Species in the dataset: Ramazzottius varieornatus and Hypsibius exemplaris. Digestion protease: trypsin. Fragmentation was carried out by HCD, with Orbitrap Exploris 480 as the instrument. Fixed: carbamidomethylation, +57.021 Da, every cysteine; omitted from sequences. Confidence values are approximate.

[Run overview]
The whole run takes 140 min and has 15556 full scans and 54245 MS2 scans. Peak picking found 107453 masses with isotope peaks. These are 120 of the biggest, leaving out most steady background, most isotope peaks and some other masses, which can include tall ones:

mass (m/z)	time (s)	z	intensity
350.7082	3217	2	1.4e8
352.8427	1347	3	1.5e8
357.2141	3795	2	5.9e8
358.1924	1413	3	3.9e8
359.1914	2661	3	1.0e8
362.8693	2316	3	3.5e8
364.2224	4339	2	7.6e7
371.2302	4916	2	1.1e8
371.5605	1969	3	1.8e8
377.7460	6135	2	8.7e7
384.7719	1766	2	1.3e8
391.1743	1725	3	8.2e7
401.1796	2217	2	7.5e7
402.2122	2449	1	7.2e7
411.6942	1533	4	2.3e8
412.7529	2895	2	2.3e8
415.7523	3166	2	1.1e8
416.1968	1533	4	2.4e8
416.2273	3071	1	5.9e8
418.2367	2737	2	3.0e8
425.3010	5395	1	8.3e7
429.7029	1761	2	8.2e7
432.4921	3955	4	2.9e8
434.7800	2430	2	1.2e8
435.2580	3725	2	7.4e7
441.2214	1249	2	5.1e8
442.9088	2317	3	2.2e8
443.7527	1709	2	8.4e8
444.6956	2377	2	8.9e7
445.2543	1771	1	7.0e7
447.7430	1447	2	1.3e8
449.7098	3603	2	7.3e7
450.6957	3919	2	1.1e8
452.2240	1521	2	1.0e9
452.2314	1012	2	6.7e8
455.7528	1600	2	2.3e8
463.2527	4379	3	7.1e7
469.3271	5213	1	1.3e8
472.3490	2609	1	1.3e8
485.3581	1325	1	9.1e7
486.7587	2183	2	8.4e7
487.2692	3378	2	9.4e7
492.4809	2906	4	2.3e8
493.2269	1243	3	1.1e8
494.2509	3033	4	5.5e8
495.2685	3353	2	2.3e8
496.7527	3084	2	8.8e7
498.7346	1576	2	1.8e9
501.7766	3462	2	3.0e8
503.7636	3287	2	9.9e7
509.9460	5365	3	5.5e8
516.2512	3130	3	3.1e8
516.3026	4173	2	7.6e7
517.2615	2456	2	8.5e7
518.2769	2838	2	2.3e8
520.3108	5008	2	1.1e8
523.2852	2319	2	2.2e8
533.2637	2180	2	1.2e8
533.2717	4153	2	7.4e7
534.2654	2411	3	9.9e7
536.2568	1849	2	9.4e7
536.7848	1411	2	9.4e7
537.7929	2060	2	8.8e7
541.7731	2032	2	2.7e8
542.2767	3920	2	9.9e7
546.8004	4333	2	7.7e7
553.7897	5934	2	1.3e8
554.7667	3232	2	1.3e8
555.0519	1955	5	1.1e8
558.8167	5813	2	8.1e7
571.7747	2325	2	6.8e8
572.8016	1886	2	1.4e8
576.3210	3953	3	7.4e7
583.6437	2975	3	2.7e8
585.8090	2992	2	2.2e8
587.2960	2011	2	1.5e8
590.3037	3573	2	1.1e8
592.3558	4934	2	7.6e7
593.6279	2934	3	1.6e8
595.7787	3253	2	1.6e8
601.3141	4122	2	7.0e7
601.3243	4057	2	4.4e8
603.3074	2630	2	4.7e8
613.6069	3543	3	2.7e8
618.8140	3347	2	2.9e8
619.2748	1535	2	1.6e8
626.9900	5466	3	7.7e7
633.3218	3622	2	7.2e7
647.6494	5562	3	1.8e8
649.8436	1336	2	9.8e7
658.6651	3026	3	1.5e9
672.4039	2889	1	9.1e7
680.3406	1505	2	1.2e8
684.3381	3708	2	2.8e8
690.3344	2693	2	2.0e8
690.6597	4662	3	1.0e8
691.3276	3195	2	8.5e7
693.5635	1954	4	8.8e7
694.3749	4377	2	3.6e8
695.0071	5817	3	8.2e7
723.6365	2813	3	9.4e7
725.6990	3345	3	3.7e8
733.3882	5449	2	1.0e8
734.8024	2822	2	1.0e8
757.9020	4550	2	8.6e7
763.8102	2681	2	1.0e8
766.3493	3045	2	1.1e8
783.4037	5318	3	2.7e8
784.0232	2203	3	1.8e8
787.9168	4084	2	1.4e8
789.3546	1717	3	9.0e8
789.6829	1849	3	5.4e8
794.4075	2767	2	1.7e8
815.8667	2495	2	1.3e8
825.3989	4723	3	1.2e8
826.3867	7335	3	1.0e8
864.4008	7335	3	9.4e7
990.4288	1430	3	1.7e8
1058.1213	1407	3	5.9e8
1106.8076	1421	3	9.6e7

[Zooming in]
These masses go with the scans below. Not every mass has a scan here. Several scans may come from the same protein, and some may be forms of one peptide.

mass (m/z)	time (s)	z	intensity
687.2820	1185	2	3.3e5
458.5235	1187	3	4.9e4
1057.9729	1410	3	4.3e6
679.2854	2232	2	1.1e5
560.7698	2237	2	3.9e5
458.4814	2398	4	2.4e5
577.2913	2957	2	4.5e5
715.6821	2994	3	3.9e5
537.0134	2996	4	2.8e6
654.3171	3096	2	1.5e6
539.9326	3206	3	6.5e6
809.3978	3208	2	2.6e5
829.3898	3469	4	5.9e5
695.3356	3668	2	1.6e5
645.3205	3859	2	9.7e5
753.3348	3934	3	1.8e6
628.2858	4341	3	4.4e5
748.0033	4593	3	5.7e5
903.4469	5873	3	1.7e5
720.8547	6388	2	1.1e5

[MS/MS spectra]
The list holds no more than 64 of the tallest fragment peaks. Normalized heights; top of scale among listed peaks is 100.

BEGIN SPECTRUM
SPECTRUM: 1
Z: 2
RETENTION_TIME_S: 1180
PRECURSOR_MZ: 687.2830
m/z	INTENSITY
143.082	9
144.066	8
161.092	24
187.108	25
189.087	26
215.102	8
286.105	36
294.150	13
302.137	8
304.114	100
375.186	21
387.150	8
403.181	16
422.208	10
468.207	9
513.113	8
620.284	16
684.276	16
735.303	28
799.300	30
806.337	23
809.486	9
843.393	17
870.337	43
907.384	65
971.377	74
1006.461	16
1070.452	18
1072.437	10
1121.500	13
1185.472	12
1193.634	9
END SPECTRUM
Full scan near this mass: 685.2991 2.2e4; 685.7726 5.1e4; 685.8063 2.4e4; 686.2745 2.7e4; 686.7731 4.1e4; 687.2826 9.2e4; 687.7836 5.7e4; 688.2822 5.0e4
First choice: TSDVTADM(ox)DQM(ox)K - confident
Matched peaks: 161.092 a2; 187.108 internal DV-CO; 189.087 b2; 215.102 internal DV; 286.105 b3-H2O; 294.150 y2; 302.137 internal SDV; 304.114 b3; 375.186 a4; 403.181 b4; 422.208 y3; 684.276 y5; 735.303 y6-CH4SO; 799.300 y6; 806.337 y7-CH4SO; 870.337 y7; 907.384 y8-CH4SO; 971.377 y8; 1070.452 y9; 1185.472 y10

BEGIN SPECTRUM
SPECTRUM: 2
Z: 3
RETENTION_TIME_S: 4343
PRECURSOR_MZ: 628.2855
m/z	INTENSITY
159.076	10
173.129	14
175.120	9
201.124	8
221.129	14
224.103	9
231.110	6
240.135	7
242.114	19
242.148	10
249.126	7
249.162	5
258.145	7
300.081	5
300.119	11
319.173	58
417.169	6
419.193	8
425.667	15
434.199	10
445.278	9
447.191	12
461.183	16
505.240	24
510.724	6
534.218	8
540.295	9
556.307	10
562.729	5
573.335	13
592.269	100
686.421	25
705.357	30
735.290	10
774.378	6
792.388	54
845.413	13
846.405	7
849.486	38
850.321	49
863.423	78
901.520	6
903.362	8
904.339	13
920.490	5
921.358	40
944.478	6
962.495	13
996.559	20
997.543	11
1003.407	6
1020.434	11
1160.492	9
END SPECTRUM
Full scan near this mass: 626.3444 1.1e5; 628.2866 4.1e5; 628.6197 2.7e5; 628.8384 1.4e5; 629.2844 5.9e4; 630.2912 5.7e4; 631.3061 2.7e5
First choice: PSDFSSNDAVASLSADGSR - confident
Matched peaks: 159.076 internal AS; 173.129 internal SL-CO; 175.120 y1; 201.124 internal SL; 240.135 internal VAS-H2O; 242.148 internal AVA; 258.145 internal VAS; 300.119 b3; 319.173 y3; 417.169 y4-NH3; 419.193 a4; 434.199 y4; 447.191 b4; 505.240 y5; 534.218 b5; 592.269 y6; 705.357 y7; 735.290 b7; 774.378 y8-H2O; 792.388 y8; 845.413 y9-H2O; 846.405 y9-NH3; 850.321 b8; 863.423 y9; 903.362 b9-H2O; 904.339 b9-NH3; 921.358 b9; 944.478 y10-H2O; 962.495 y10; 1003.407 b10-NH3; 1020.434 b10; 1160.492 b12-H2O

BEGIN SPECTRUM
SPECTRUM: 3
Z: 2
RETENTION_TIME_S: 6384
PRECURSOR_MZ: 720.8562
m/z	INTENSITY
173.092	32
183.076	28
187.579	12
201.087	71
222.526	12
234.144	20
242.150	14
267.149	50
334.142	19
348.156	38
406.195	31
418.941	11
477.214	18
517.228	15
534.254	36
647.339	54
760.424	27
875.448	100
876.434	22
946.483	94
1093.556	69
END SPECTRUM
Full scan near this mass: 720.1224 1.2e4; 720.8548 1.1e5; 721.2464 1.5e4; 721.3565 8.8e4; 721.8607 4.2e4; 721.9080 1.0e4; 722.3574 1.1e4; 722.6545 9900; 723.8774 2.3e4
First choice: EAFFADILQGDSK - confident
Matched peaks: 173.092 a2; 183.076 b2-H2O; 201.087 b2; 234.144 y2; 242.150 internal LQ; 334.142 internal FAD; 348.156 b3; 406.195 y4; 477.214 b4-H2O; 517.228 y5-NH3; 534.254 y5; 647.339 y6; 760.424 y7; 875.448 y8; 946.483 y9; 1093.556 y10

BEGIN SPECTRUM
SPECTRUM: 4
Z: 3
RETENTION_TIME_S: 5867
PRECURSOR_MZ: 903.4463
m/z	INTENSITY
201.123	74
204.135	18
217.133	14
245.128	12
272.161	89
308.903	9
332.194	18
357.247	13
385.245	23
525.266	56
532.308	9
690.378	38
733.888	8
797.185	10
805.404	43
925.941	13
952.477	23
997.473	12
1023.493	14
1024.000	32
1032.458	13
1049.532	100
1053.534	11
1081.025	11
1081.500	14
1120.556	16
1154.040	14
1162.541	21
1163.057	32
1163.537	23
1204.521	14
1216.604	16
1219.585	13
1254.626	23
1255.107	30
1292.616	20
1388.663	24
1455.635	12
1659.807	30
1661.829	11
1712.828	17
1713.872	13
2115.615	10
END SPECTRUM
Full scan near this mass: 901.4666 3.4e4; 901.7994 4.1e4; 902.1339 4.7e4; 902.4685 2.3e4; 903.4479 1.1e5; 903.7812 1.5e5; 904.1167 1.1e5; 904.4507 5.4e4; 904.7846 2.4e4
First choice: SIAIYDPVHGTVYGDAPFDGTSLQGK - confident
Matched peaks: 201.123 b2; 204.135 y2; 217.133 internal PF-CO; 245.128 internal PF; 272.161 b3; 332.194 y3; 357.247 a4; 385.245 b4; 525.266 y10(2+); 532.308 y5; 690.378 y7; 805.404 y8; 952.477 y9; 1023.493 y20(2+); 1024.000 y20(2+) M+1; 1049.532 y10; 1053.534 b10; 1081.025 y21(2+); 1120.556 y11; 1154.040 y22-NH3(2+); 1162.541 y22(2+); 1254.626 y24(2+); 1292.616 y13; 1659.807 b16; 1712.828 y17

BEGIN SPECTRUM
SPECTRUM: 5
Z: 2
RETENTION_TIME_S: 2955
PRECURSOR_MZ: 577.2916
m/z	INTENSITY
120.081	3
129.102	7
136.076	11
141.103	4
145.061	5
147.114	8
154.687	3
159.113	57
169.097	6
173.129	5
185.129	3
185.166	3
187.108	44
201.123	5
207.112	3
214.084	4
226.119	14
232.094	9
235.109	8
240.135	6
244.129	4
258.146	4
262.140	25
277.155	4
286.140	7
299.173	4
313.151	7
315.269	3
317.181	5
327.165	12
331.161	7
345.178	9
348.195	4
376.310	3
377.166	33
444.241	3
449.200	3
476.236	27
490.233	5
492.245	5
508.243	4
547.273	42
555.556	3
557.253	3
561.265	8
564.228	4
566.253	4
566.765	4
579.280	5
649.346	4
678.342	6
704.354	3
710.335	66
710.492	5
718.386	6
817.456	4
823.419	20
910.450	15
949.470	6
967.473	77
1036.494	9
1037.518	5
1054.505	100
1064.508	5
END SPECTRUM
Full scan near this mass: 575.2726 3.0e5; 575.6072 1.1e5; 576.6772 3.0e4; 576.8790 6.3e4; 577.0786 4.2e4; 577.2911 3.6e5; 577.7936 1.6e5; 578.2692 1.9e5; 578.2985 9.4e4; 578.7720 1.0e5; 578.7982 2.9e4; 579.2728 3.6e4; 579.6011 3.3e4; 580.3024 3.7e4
First choice: VSGSLYAVDDK - confident
Matched peaks: 129.102 y1-H2O; 136.076 Y immonium; 145.061 internal SG; 147.114 y1; 159.113 a2; 169.097 b2-H2O; 173.129 internal SL-CO; 187.108 b2; 201.123 internal SL; 207.112 internal YA-CO; 214.084 internal SGS-H2O; 226.119 b3-H2O; 232.094 internal SGS; 235.109 internal YA; 240.135 internal GSL-H2O; 244.129 b3; 258.146 internal GSL; 262.140 y2; 277.155 internal LY; 286.140 internal AVD; 313.151 b4-H2O; 331.161 b4; 345.178 internal SGSL; 348.195 internal LYA; 377.166 y3; 444.241 b5; 449.200 internal YAVD; 476.236 y4; 547.273 y5; 678.342 b7; 710.335 y6; 823.419 y7; 910.450 y8; 949.470 y9-H2O; 967.473 y9; 1036.494 y10-H2O; 1054.505 y10

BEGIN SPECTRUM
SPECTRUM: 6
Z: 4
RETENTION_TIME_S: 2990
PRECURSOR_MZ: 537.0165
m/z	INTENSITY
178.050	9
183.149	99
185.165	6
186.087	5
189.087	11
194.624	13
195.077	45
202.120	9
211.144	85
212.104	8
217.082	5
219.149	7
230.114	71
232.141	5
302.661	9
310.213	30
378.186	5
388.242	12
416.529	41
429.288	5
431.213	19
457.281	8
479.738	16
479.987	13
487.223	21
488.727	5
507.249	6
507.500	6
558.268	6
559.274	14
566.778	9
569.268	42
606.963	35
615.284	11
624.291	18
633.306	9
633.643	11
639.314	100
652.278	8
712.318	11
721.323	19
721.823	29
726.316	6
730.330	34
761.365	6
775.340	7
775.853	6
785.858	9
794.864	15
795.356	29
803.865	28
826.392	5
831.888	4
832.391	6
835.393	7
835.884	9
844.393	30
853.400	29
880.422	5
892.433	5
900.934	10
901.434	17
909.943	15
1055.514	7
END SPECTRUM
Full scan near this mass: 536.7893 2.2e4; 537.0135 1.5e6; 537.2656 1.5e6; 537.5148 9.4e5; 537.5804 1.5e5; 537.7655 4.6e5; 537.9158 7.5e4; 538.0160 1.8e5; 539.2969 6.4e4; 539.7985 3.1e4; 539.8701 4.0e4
First choice: TQPLVFPDDRDQETDRGR - probable
Matched peaks: 183.149 internal PL-CO; 189.087 internal TD-CO; 194.624 y3(2+); 202.120 a2; 211.144 internal PL; 212.104 b2-H2O; 217.082 internal TD; 230.114 b2; 232.141 y2; 302.661 y5(2+); 310.213 internal PLV; 378.186 y9(3+); 388.242 y3; 416.529 y10(3+); 431.213 y7(2+); 457.281 internal PLVF; 479.738 y16(4+); 479.987 y16(4+) M+1; 487.223 y12(3+); 488.727 y8(2+); 558.268 y9-NH3(2+); 566.778 y9(2+); 569.268 y14(3+); 606.963 y15(3+); 615.284 y10-H2O(2+); 624.291 y10(2+); 639.314 y16(3+); 721.323 y12-H2O(2+); 721.823 y12-NH3(2+); 730.330 y12(2+); 794.864 y13-H2O(2+); 795.356 y13-NH3(2+); 803.865 y13(2+); 844.393 y7-NH3; 853.400 y14(2+); 900.934 y15-H2O(2+); 901.434 y15-NH3(2+); 909.943 y15(2+)

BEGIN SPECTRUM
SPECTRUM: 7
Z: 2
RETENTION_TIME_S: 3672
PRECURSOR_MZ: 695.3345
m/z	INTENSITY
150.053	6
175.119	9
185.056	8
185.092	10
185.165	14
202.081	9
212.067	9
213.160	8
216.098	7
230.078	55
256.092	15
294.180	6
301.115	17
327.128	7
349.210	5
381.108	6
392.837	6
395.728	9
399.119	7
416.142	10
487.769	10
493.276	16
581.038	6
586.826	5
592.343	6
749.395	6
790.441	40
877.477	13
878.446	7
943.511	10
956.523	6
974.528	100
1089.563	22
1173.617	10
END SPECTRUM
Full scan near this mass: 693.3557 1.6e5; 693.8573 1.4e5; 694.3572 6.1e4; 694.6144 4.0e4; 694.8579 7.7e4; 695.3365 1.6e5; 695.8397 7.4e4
First choice: DNADPSPTVGAAFK - confident
Matched peaks: 185.092 internal PS; 202.081 a2; 212.067 b2-H2O; 230.078 b2; 294.180 y2; 301.115 b3; 395.728 y8(2+); 399.119 b4-NH3; 416.142 b4; 487.769 y10(2+); 493.276 y5; 592.343 y6; 790.441 y8; 877.477 y9; 956.523 y10-H2O; 974.528 y10; 1089.563 y11

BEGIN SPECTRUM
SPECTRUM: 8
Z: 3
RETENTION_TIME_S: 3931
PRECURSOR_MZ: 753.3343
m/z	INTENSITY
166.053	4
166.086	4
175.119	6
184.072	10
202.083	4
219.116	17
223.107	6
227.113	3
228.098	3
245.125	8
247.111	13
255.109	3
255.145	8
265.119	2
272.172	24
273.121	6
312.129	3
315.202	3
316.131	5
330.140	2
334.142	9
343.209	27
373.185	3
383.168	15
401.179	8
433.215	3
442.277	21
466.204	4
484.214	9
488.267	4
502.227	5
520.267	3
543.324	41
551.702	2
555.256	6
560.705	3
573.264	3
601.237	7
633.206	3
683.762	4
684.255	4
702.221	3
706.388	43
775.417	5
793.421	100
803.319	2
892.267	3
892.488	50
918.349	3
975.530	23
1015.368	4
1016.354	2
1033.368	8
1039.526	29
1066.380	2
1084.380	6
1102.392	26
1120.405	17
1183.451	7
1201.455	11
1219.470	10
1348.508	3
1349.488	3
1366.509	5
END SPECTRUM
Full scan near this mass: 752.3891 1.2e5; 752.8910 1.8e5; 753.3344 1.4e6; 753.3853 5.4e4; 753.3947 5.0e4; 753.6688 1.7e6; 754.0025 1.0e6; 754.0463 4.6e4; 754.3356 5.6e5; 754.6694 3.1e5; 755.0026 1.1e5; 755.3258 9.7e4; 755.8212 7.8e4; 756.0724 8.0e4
First choice: GSGAGATADDDDSVM(ox)VSYTVAPR - confident
Matched peaks: 175.119 y1; 184.072 b3-H2O; 202.083 b3; 219.116 internal VM(ox)-CO; 245.125 a4; 247.111 internal VM(ox); 255.109 b4-H2O; 255.145 y2-NH3; 265.119 internal YT; 272.172 y2; 273.121 b4; 312.129 b5-H2O; 316.131 internal SVM(ox)-H2O; 330.140 b5; 334.142 internal SVM(ox); 343.209 y3; 373.185 a6; 383.168 b6-H2O; 401.179 b6; 433.215 internal SVM(ox)V; 442.277 y4; 484.214 b7-H2O; 488.267 y9-CH4SO(2+); 502.227 b7; 520.267 y9(2+); 543.324 y5; 555.256 b8-H2O; 573.264 b8; 706.388 y6; 775.417 y7-H2O; 793.421 y7; 803.319 b10; 892.488 y8; 918.349 b11; 975.530 y9-CH4SO; 1015.368 b12-H2O; 1033.368 b12; 1039.526 y9; 1102.392 b13-H2O; 1120.405 b13; 1201.455 b14-H2O; 1219.470 b14; 1348.508 b15-H2O; 1366.509 b15

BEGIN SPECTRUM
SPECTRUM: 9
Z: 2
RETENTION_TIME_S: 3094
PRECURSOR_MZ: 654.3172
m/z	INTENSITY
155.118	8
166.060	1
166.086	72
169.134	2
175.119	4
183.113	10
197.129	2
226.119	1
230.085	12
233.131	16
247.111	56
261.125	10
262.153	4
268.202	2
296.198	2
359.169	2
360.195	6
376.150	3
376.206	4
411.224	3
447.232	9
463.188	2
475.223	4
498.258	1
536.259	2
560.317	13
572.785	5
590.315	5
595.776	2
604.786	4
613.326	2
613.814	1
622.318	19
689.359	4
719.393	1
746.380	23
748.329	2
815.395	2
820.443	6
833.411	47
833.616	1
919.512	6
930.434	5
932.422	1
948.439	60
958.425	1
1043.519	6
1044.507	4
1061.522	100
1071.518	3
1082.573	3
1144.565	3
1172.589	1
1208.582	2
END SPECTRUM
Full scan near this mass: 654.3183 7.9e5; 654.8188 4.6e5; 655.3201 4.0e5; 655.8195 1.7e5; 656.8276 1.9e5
First choice: VM(ox)LDSGELANSR - confident
Matched peaks: 175.119 y1; 183.113 b2-CH4SO; 233.131 internal M(ox)L-CO; 247.111 b2; 261.125 internal M(ox)L; 262.153 y2; 296.198 b3-CH4SO; 359.169 y3-NH3; 360.195 b3; 411.224 b4-CH4SO; 447.232 y4; 463.188 internal M(ox)LDS; 475.223 b4; 498.258 b5-CH4SO; 560.317 y5; 572.785 y11-CH4SO(2+); 595.776 y11-H2O(2+); 604.786 y11(2+); 622.318 p-CH4SO(2+); 689.359 y6; 746.380 y7; 815.395 y8-H2O; 833.411 y8; 930.434 y9-H2O; 948.439 y9; 1043.519 y10-H2O; 1061.522 y10; 1144.565 y11-CH4SO

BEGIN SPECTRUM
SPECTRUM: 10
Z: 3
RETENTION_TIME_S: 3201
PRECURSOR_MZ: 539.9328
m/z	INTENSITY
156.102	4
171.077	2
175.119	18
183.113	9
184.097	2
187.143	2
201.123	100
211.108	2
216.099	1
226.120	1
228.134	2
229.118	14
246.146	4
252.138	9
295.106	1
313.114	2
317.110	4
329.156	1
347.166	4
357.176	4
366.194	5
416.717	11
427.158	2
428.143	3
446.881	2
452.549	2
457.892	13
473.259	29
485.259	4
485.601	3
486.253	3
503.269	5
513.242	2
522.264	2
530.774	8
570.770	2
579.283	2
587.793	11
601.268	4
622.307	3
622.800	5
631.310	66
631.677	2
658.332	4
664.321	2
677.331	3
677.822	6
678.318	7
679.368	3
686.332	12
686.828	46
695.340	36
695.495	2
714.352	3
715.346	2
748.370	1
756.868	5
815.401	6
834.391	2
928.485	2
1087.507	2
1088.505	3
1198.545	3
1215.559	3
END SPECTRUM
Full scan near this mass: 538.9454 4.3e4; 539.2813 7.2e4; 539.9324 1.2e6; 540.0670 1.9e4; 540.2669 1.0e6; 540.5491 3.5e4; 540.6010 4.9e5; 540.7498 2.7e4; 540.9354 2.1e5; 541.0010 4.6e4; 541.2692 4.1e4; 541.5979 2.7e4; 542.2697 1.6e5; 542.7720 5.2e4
First choice: DLQSNDLTIDRGDR - confident
Matched peaks: 175.119 y1; 201.123 a2; 211.108 b2-H2O; 216.099 internal QS; 229.118 b2; 252.138 y4(2+); 317.110 internal SND; 329.156 y3-H2O; 347.166 y3; 357.176 b3; 366.194 y6(2+); 416.717 y7(2+); 473.259 y8(2+); 485.259 y4-H2O; 503.269 y4; 522.264 y9-NH3(2+); 530.774 y9(2+); 579.283 y10-NH3(2+); 587.793 y10(2+); 601.268 y5-NH3; 622.307 y11-H2O(2+); 622.800 y11-NH3(2+); 631.310 y11(2+); 686.332 y12-H2O(2+); 686.828 y12-NH3(2+); 695.340 y12(2+); 714.352 y6-NH3; 815.401 y7-NH3; 928.485 y8-NH3

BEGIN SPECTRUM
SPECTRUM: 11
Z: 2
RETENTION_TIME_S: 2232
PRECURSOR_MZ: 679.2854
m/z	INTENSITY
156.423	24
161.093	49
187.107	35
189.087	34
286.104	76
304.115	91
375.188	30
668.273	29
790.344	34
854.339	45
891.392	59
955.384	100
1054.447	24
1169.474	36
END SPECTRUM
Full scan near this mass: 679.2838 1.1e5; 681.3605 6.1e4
Against scan 1, the neutral mass is about 16.00 Da lighter. Shared peaks include that scan's b2 and b3. Moved by the same mass: scan 1's y5 to 668.273, y7 to 854.339, y8 to 955.384, y9 to 1054.447, y10 to 1169.474.
First choice: TSDVTADMDQM(ox)K - possible; else TSDVTADM(ox)DQMK - unlikely
Too few site-determining ions to place the modification firmly.
Matched peaks, assuming the first: 161.093 a2; 189.087 b2; 286.104 b3-H2O; 304.115 b3; 668.273 y5; 790.344 y7-CH4SO; 854.339 y7; 891.392 y8-CH4SO; 955.384 y8; 1054.447 y9; 1169.474 y10

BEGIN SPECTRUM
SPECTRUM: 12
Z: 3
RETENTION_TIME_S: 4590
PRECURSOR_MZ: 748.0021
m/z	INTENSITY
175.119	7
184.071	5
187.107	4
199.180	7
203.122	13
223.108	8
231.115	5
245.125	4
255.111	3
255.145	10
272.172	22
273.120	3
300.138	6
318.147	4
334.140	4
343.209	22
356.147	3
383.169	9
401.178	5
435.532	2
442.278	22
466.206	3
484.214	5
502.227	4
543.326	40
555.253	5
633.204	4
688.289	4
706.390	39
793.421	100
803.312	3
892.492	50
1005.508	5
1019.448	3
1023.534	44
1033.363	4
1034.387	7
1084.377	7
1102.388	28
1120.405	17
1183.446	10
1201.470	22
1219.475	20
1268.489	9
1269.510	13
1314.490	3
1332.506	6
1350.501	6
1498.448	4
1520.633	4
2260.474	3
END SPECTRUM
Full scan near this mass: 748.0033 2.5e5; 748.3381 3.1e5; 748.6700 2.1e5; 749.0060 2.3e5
Against scan 8, the neutral mass is about 16.00 Da lighter. Shared peaks include scan 8's y1, y2, y3, y4, y5, y6, y7 and y8. Shifted by that mass: that scan's y9 to 1023.534.
First choice: GSGAGATADDDDSVMVSYTVAPR - confident
Matched peaks: 175.119 y1; 184.071 b3-H2O; 187.107 internal SV; 203.122 internal VM-CO; 231.115 internal VM; 245.125 a4; 255.111 b4-H2O; 255.145 y2-NH3; 272.172 y2; 273.120 b4; 300.138 internal SVM-H2O; 318.147 internal SVM; 343.209 y3; 383.169 b6-H2O; 401.178 b6; 442.278 y4; 484.214 b7-H2O; 502.227 b7; 543.326 y5; 555.253 b8-H2O; 688.289 b9; 706.390 y6; 793.421 y7; 803.312 b10; 892.492 y8; 1023.534 y9; 1033.363 b12; 1102.388 b13-H2O; 1120.405 b13; 1201.470 b14-H2O; 1219.475 b14; 1332.506 b15-H2O

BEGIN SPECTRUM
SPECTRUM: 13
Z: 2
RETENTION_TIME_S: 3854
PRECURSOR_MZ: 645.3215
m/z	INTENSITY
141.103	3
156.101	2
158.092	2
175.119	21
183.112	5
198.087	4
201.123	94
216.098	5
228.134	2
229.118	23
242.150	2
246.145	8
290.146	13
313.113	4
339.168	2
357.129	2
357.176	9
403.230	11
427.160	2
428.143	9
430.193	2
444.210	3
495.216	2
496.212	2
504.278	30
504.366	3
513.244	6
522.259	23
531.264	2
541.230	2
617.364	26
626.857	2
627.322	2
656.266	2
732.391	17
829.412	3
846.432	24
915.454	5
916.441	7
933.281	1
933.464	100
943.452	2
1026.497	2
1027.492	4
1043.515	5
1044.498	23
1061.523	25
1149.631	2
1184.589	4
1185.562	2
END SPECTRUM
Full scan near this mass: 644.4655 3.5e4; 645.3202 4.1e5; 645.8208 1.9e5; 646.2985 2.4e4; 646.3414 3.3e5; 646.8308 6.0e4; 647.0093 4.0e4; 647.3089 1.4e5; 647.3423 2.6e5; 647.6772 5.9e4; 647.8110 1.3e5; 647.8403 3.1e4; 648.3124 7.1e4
Against scan 10, the neutral mass is about 328.15 Da lighter. Shared peaks include that scan's b2, b3 and y1. Moved by the same mass, divided by the ion's charge: scan 10's y12(2+) to 531.264 (y9(2+) here).
First choice: DLQSNDLTIDR - confident
Matched peaks: 158.092 y1-NH3; 175.119 y1; 198.087 internal QS-H2O; 201.123 a2; 216.098 internal QS; 229.118 b2; 242.150 internal LQ; 290.146 y2; 339.168 b3-H2O; 357.176 b3; 403.230 y3; 430.193 internal SNDL; 444.210 b4; 504.278 y4; 522.259 y9-H2O(2+); 531.264 y9(2+); 541.230 b5-NH3; 617.364 y5; 732.391 y6; 829.412 y7-NH3; 846.432 y7; 915.454 y8-H2O; 916.441 y8-NH3; 933.464 y8; 1043.515 y9-H2O; 1044.498 y9-NH3; 1061.523 y9

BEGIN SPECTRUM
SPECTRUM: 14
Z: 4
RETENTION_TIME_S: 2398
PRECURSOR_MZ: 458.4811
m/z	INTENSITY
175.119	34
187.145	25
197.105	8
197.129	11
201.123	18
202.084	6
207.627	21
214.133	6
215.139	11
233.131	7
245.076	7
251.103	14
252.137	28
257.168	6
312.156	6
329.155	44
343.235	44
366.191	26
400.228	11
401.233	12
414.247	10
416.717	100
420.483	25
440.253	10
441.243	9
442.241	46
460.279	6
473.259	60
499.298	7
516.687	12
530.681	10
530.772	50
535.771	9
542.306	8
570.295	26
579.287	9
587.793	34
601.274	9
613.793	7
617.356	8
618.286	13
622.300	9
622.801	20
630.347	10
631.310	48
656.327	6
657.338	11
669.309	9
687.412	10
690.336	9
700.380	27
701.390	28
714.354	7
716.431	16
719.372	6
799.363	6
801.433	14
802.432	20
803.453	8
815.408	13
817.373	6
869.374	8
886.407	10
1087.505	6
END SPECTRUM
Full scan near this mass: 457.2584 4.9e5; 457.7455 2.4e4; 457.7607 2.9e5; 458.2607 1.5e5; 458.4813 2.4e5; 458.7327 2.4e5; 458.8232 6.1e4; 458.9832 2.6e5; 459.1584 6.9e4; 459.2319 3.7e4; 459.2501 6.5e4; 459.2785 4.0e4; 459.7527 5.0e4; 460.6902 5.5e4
Compared with scan 10, this peptide measures about 213.12 Da heavier. Recurring here: scan 10's y1, y4(2+), y6(2+), y7(2+), y8(2+), y9(2+), y10(2+) and y11(2+). Moved by the same mass: that scan's b2 to 442.241 (b4 here), b3 to 570.295 (b5 here).
First choice: GRDLQSNDLTIDRGDR - confident
Matched peaks: 175.119 y1; 187.145 internal LT-CO; 197.105 b2-NH3; 197.129 internal LT-H2O; 202.084 internal SN; 214.133 b2; 215.139 internal LT; 252.137 y4(2+); 329.155 b3; 366.191 y6(2+); 414.247 a4; 416.717 y7(2+); 442.241 b4; 473.259 y8(2+); 530.772 y9(2+); 542.306 a5; 570.295 b5; 579.287 y10-NH3(2+); 587.793 y10(2+); 601.274 y5-NH3; 618.286 y5; 622.300 y11-H2O(2+); 622.801 y11-NH3(2+); 631.310 y11(2+); 657.338 b6; 714.354 y6-NH3; 815.408 y7-NH3; 869.374 b8-NH3; 886.407 b8

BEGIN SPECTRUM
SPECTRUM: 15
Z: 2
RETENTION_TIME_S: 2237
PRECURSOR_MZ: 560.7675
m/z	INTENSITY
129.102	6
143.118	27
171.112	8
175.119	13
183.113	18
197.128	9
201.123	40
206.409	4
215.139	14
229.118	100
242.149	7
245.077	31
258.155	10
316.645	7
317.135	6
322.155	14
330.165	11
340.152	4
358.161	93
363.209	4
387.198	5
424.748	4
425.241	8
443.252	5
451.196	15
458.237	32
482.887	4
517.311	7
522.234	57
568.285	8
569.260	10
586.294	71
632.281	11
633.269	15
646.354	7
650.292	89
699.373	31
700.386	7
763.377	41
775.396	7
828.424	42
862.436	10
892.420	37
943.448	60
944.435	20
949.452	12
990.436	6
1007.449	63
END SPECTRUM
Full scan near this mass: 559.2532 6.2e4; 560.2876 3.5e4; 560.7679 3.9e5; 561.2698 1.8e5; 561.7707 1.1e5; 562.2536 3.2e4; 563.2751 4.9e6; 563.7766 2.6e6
First choice: IDEIQAEM(ox)R - confident
Matched peaks: 175.119 y1; 201.123 a2; 229.118 b2; 242.149 internal IQ; 245.077 internal DE; 258.155 y2-CH4SO; 316.645 y5-H2O(2+); 317.135 y5-NH3(2+); 322.155 y2; 330.165 a3; 340.152 b3-H2O; 358.161 b3; 387.198 y3-CH4SO; 451.196 y3; 458.237 y4-CH4SO; 522.234 y4; 586.294 y5-CH4SO; 632.281 y5-H2O; 633.269 y5-NH3; 650.292 y5; 763.377 y6; 828.424 y7-CH4SO; 892.420 y7; 943.448 y8-CH4SO; 1007.449 y8

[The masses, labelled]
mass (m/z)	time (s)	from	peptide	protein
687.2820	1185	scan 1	TSDVTADM(ox)DQM(ox)K	Major facilitator superfamily (MFS) profile domain-containing protein (A0A1D1VWK5)
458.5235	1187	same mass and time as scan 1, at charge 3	TSDVTADM(ox)DQM(ox)K	Major facilitator superfamily (MFS) profile domain-containing protein (A0A1D1VWK5)
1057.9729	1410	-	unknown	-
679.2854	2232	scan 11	TSDVTADMDQM(ox)K (site uncertain)	Major facilitator superfamily (MFS) profile domain-containing protein (A0A1D1VWK5)
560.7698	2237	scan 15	IDEIQAEM(ox)R	Major facilitator superfamily (MFS) profile domain-containing protein (A0A1D1VWK5)
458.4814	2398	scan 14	GRDLQSNDLTIDRGDR	Uncharacterized protein (A0A1D1UEV8)
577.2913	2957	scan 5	VSGSLYAVDDK	Uncharacterized protein (A0A1D1USQ6)
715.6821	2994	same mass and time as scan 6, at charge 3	TQPLVFPDDRDQETDRGR	Uncharacterized protein (A0A1D1UEV8)
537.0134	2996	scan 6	TQPLVFPDDRDQETDRGR	Uncharacterized protein (A0A1D1UEV8)
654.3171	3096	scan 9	VM(ox)LDSGELANSR	Uncharacterized protein (A0A1D1UEV8)
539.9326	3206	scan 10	DLQSNDLTIDRGDR	Uncharacterized protein (A0A1D1UEV8)
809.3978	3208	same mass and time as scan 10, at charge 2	DLQSNDLTIDRGDR	Uncharacterized protein (A0A1D1UEV8)
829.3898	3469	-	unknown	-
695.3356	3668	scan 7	DNADPSPTVGAAFK	Uncharacterized protein (A0A1D1USQ6)
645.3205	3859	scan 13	DLQSNDLTIDR	Uncharacterized protein (A0A1D1UEV8)
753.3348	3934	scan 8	GSGAGATADDDDSVM(ox)VSYTVAPR	Uncharacterized protein (A0A1D1UEV8)
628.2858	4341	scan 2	PSDFSSNDAVASLSADGSR	Uncharacterized protein (A0A1D1UEV8)
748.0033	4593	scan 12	GSGAGATADDDDSVMVSYTVAPR	Uncharacterized protein (A0A1D1UEV8)
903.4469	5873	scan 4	SIAIYDPVHGTVYGDAPFDGTSLQGK	Uncharacterized protein (A0A1D1USQ6)
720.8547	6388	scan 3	EAFFADILQGDSK	Uncharacterized protein (A0A1D1W2X1)

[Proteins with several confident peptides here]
- Scans 1, 11 and 15: 2 peptides of Major facilitator superfamily (MFS) profile domain-containing protein (RvY_15913-1, A0A1D1VWK5). These scans cover residues 260-271 and 490-498 of its 501 residues.
- Scans 2, 6, 8, 9, 10, 12, 13 and 14: 7 peptides of Uncharacterized protein (RvY_00921-1, A0A1D1UEV8). These scans cover residues 87-105, 273-304, 313-335 and 360-371 of its 460 residues.
- Scans 4, 5 and 7: 3 peptides of Uncharacterized protein (RvY_04754-1, A0A1D1USQ6). These scans cover residues 64-88 and 304-329 of its 653 residues.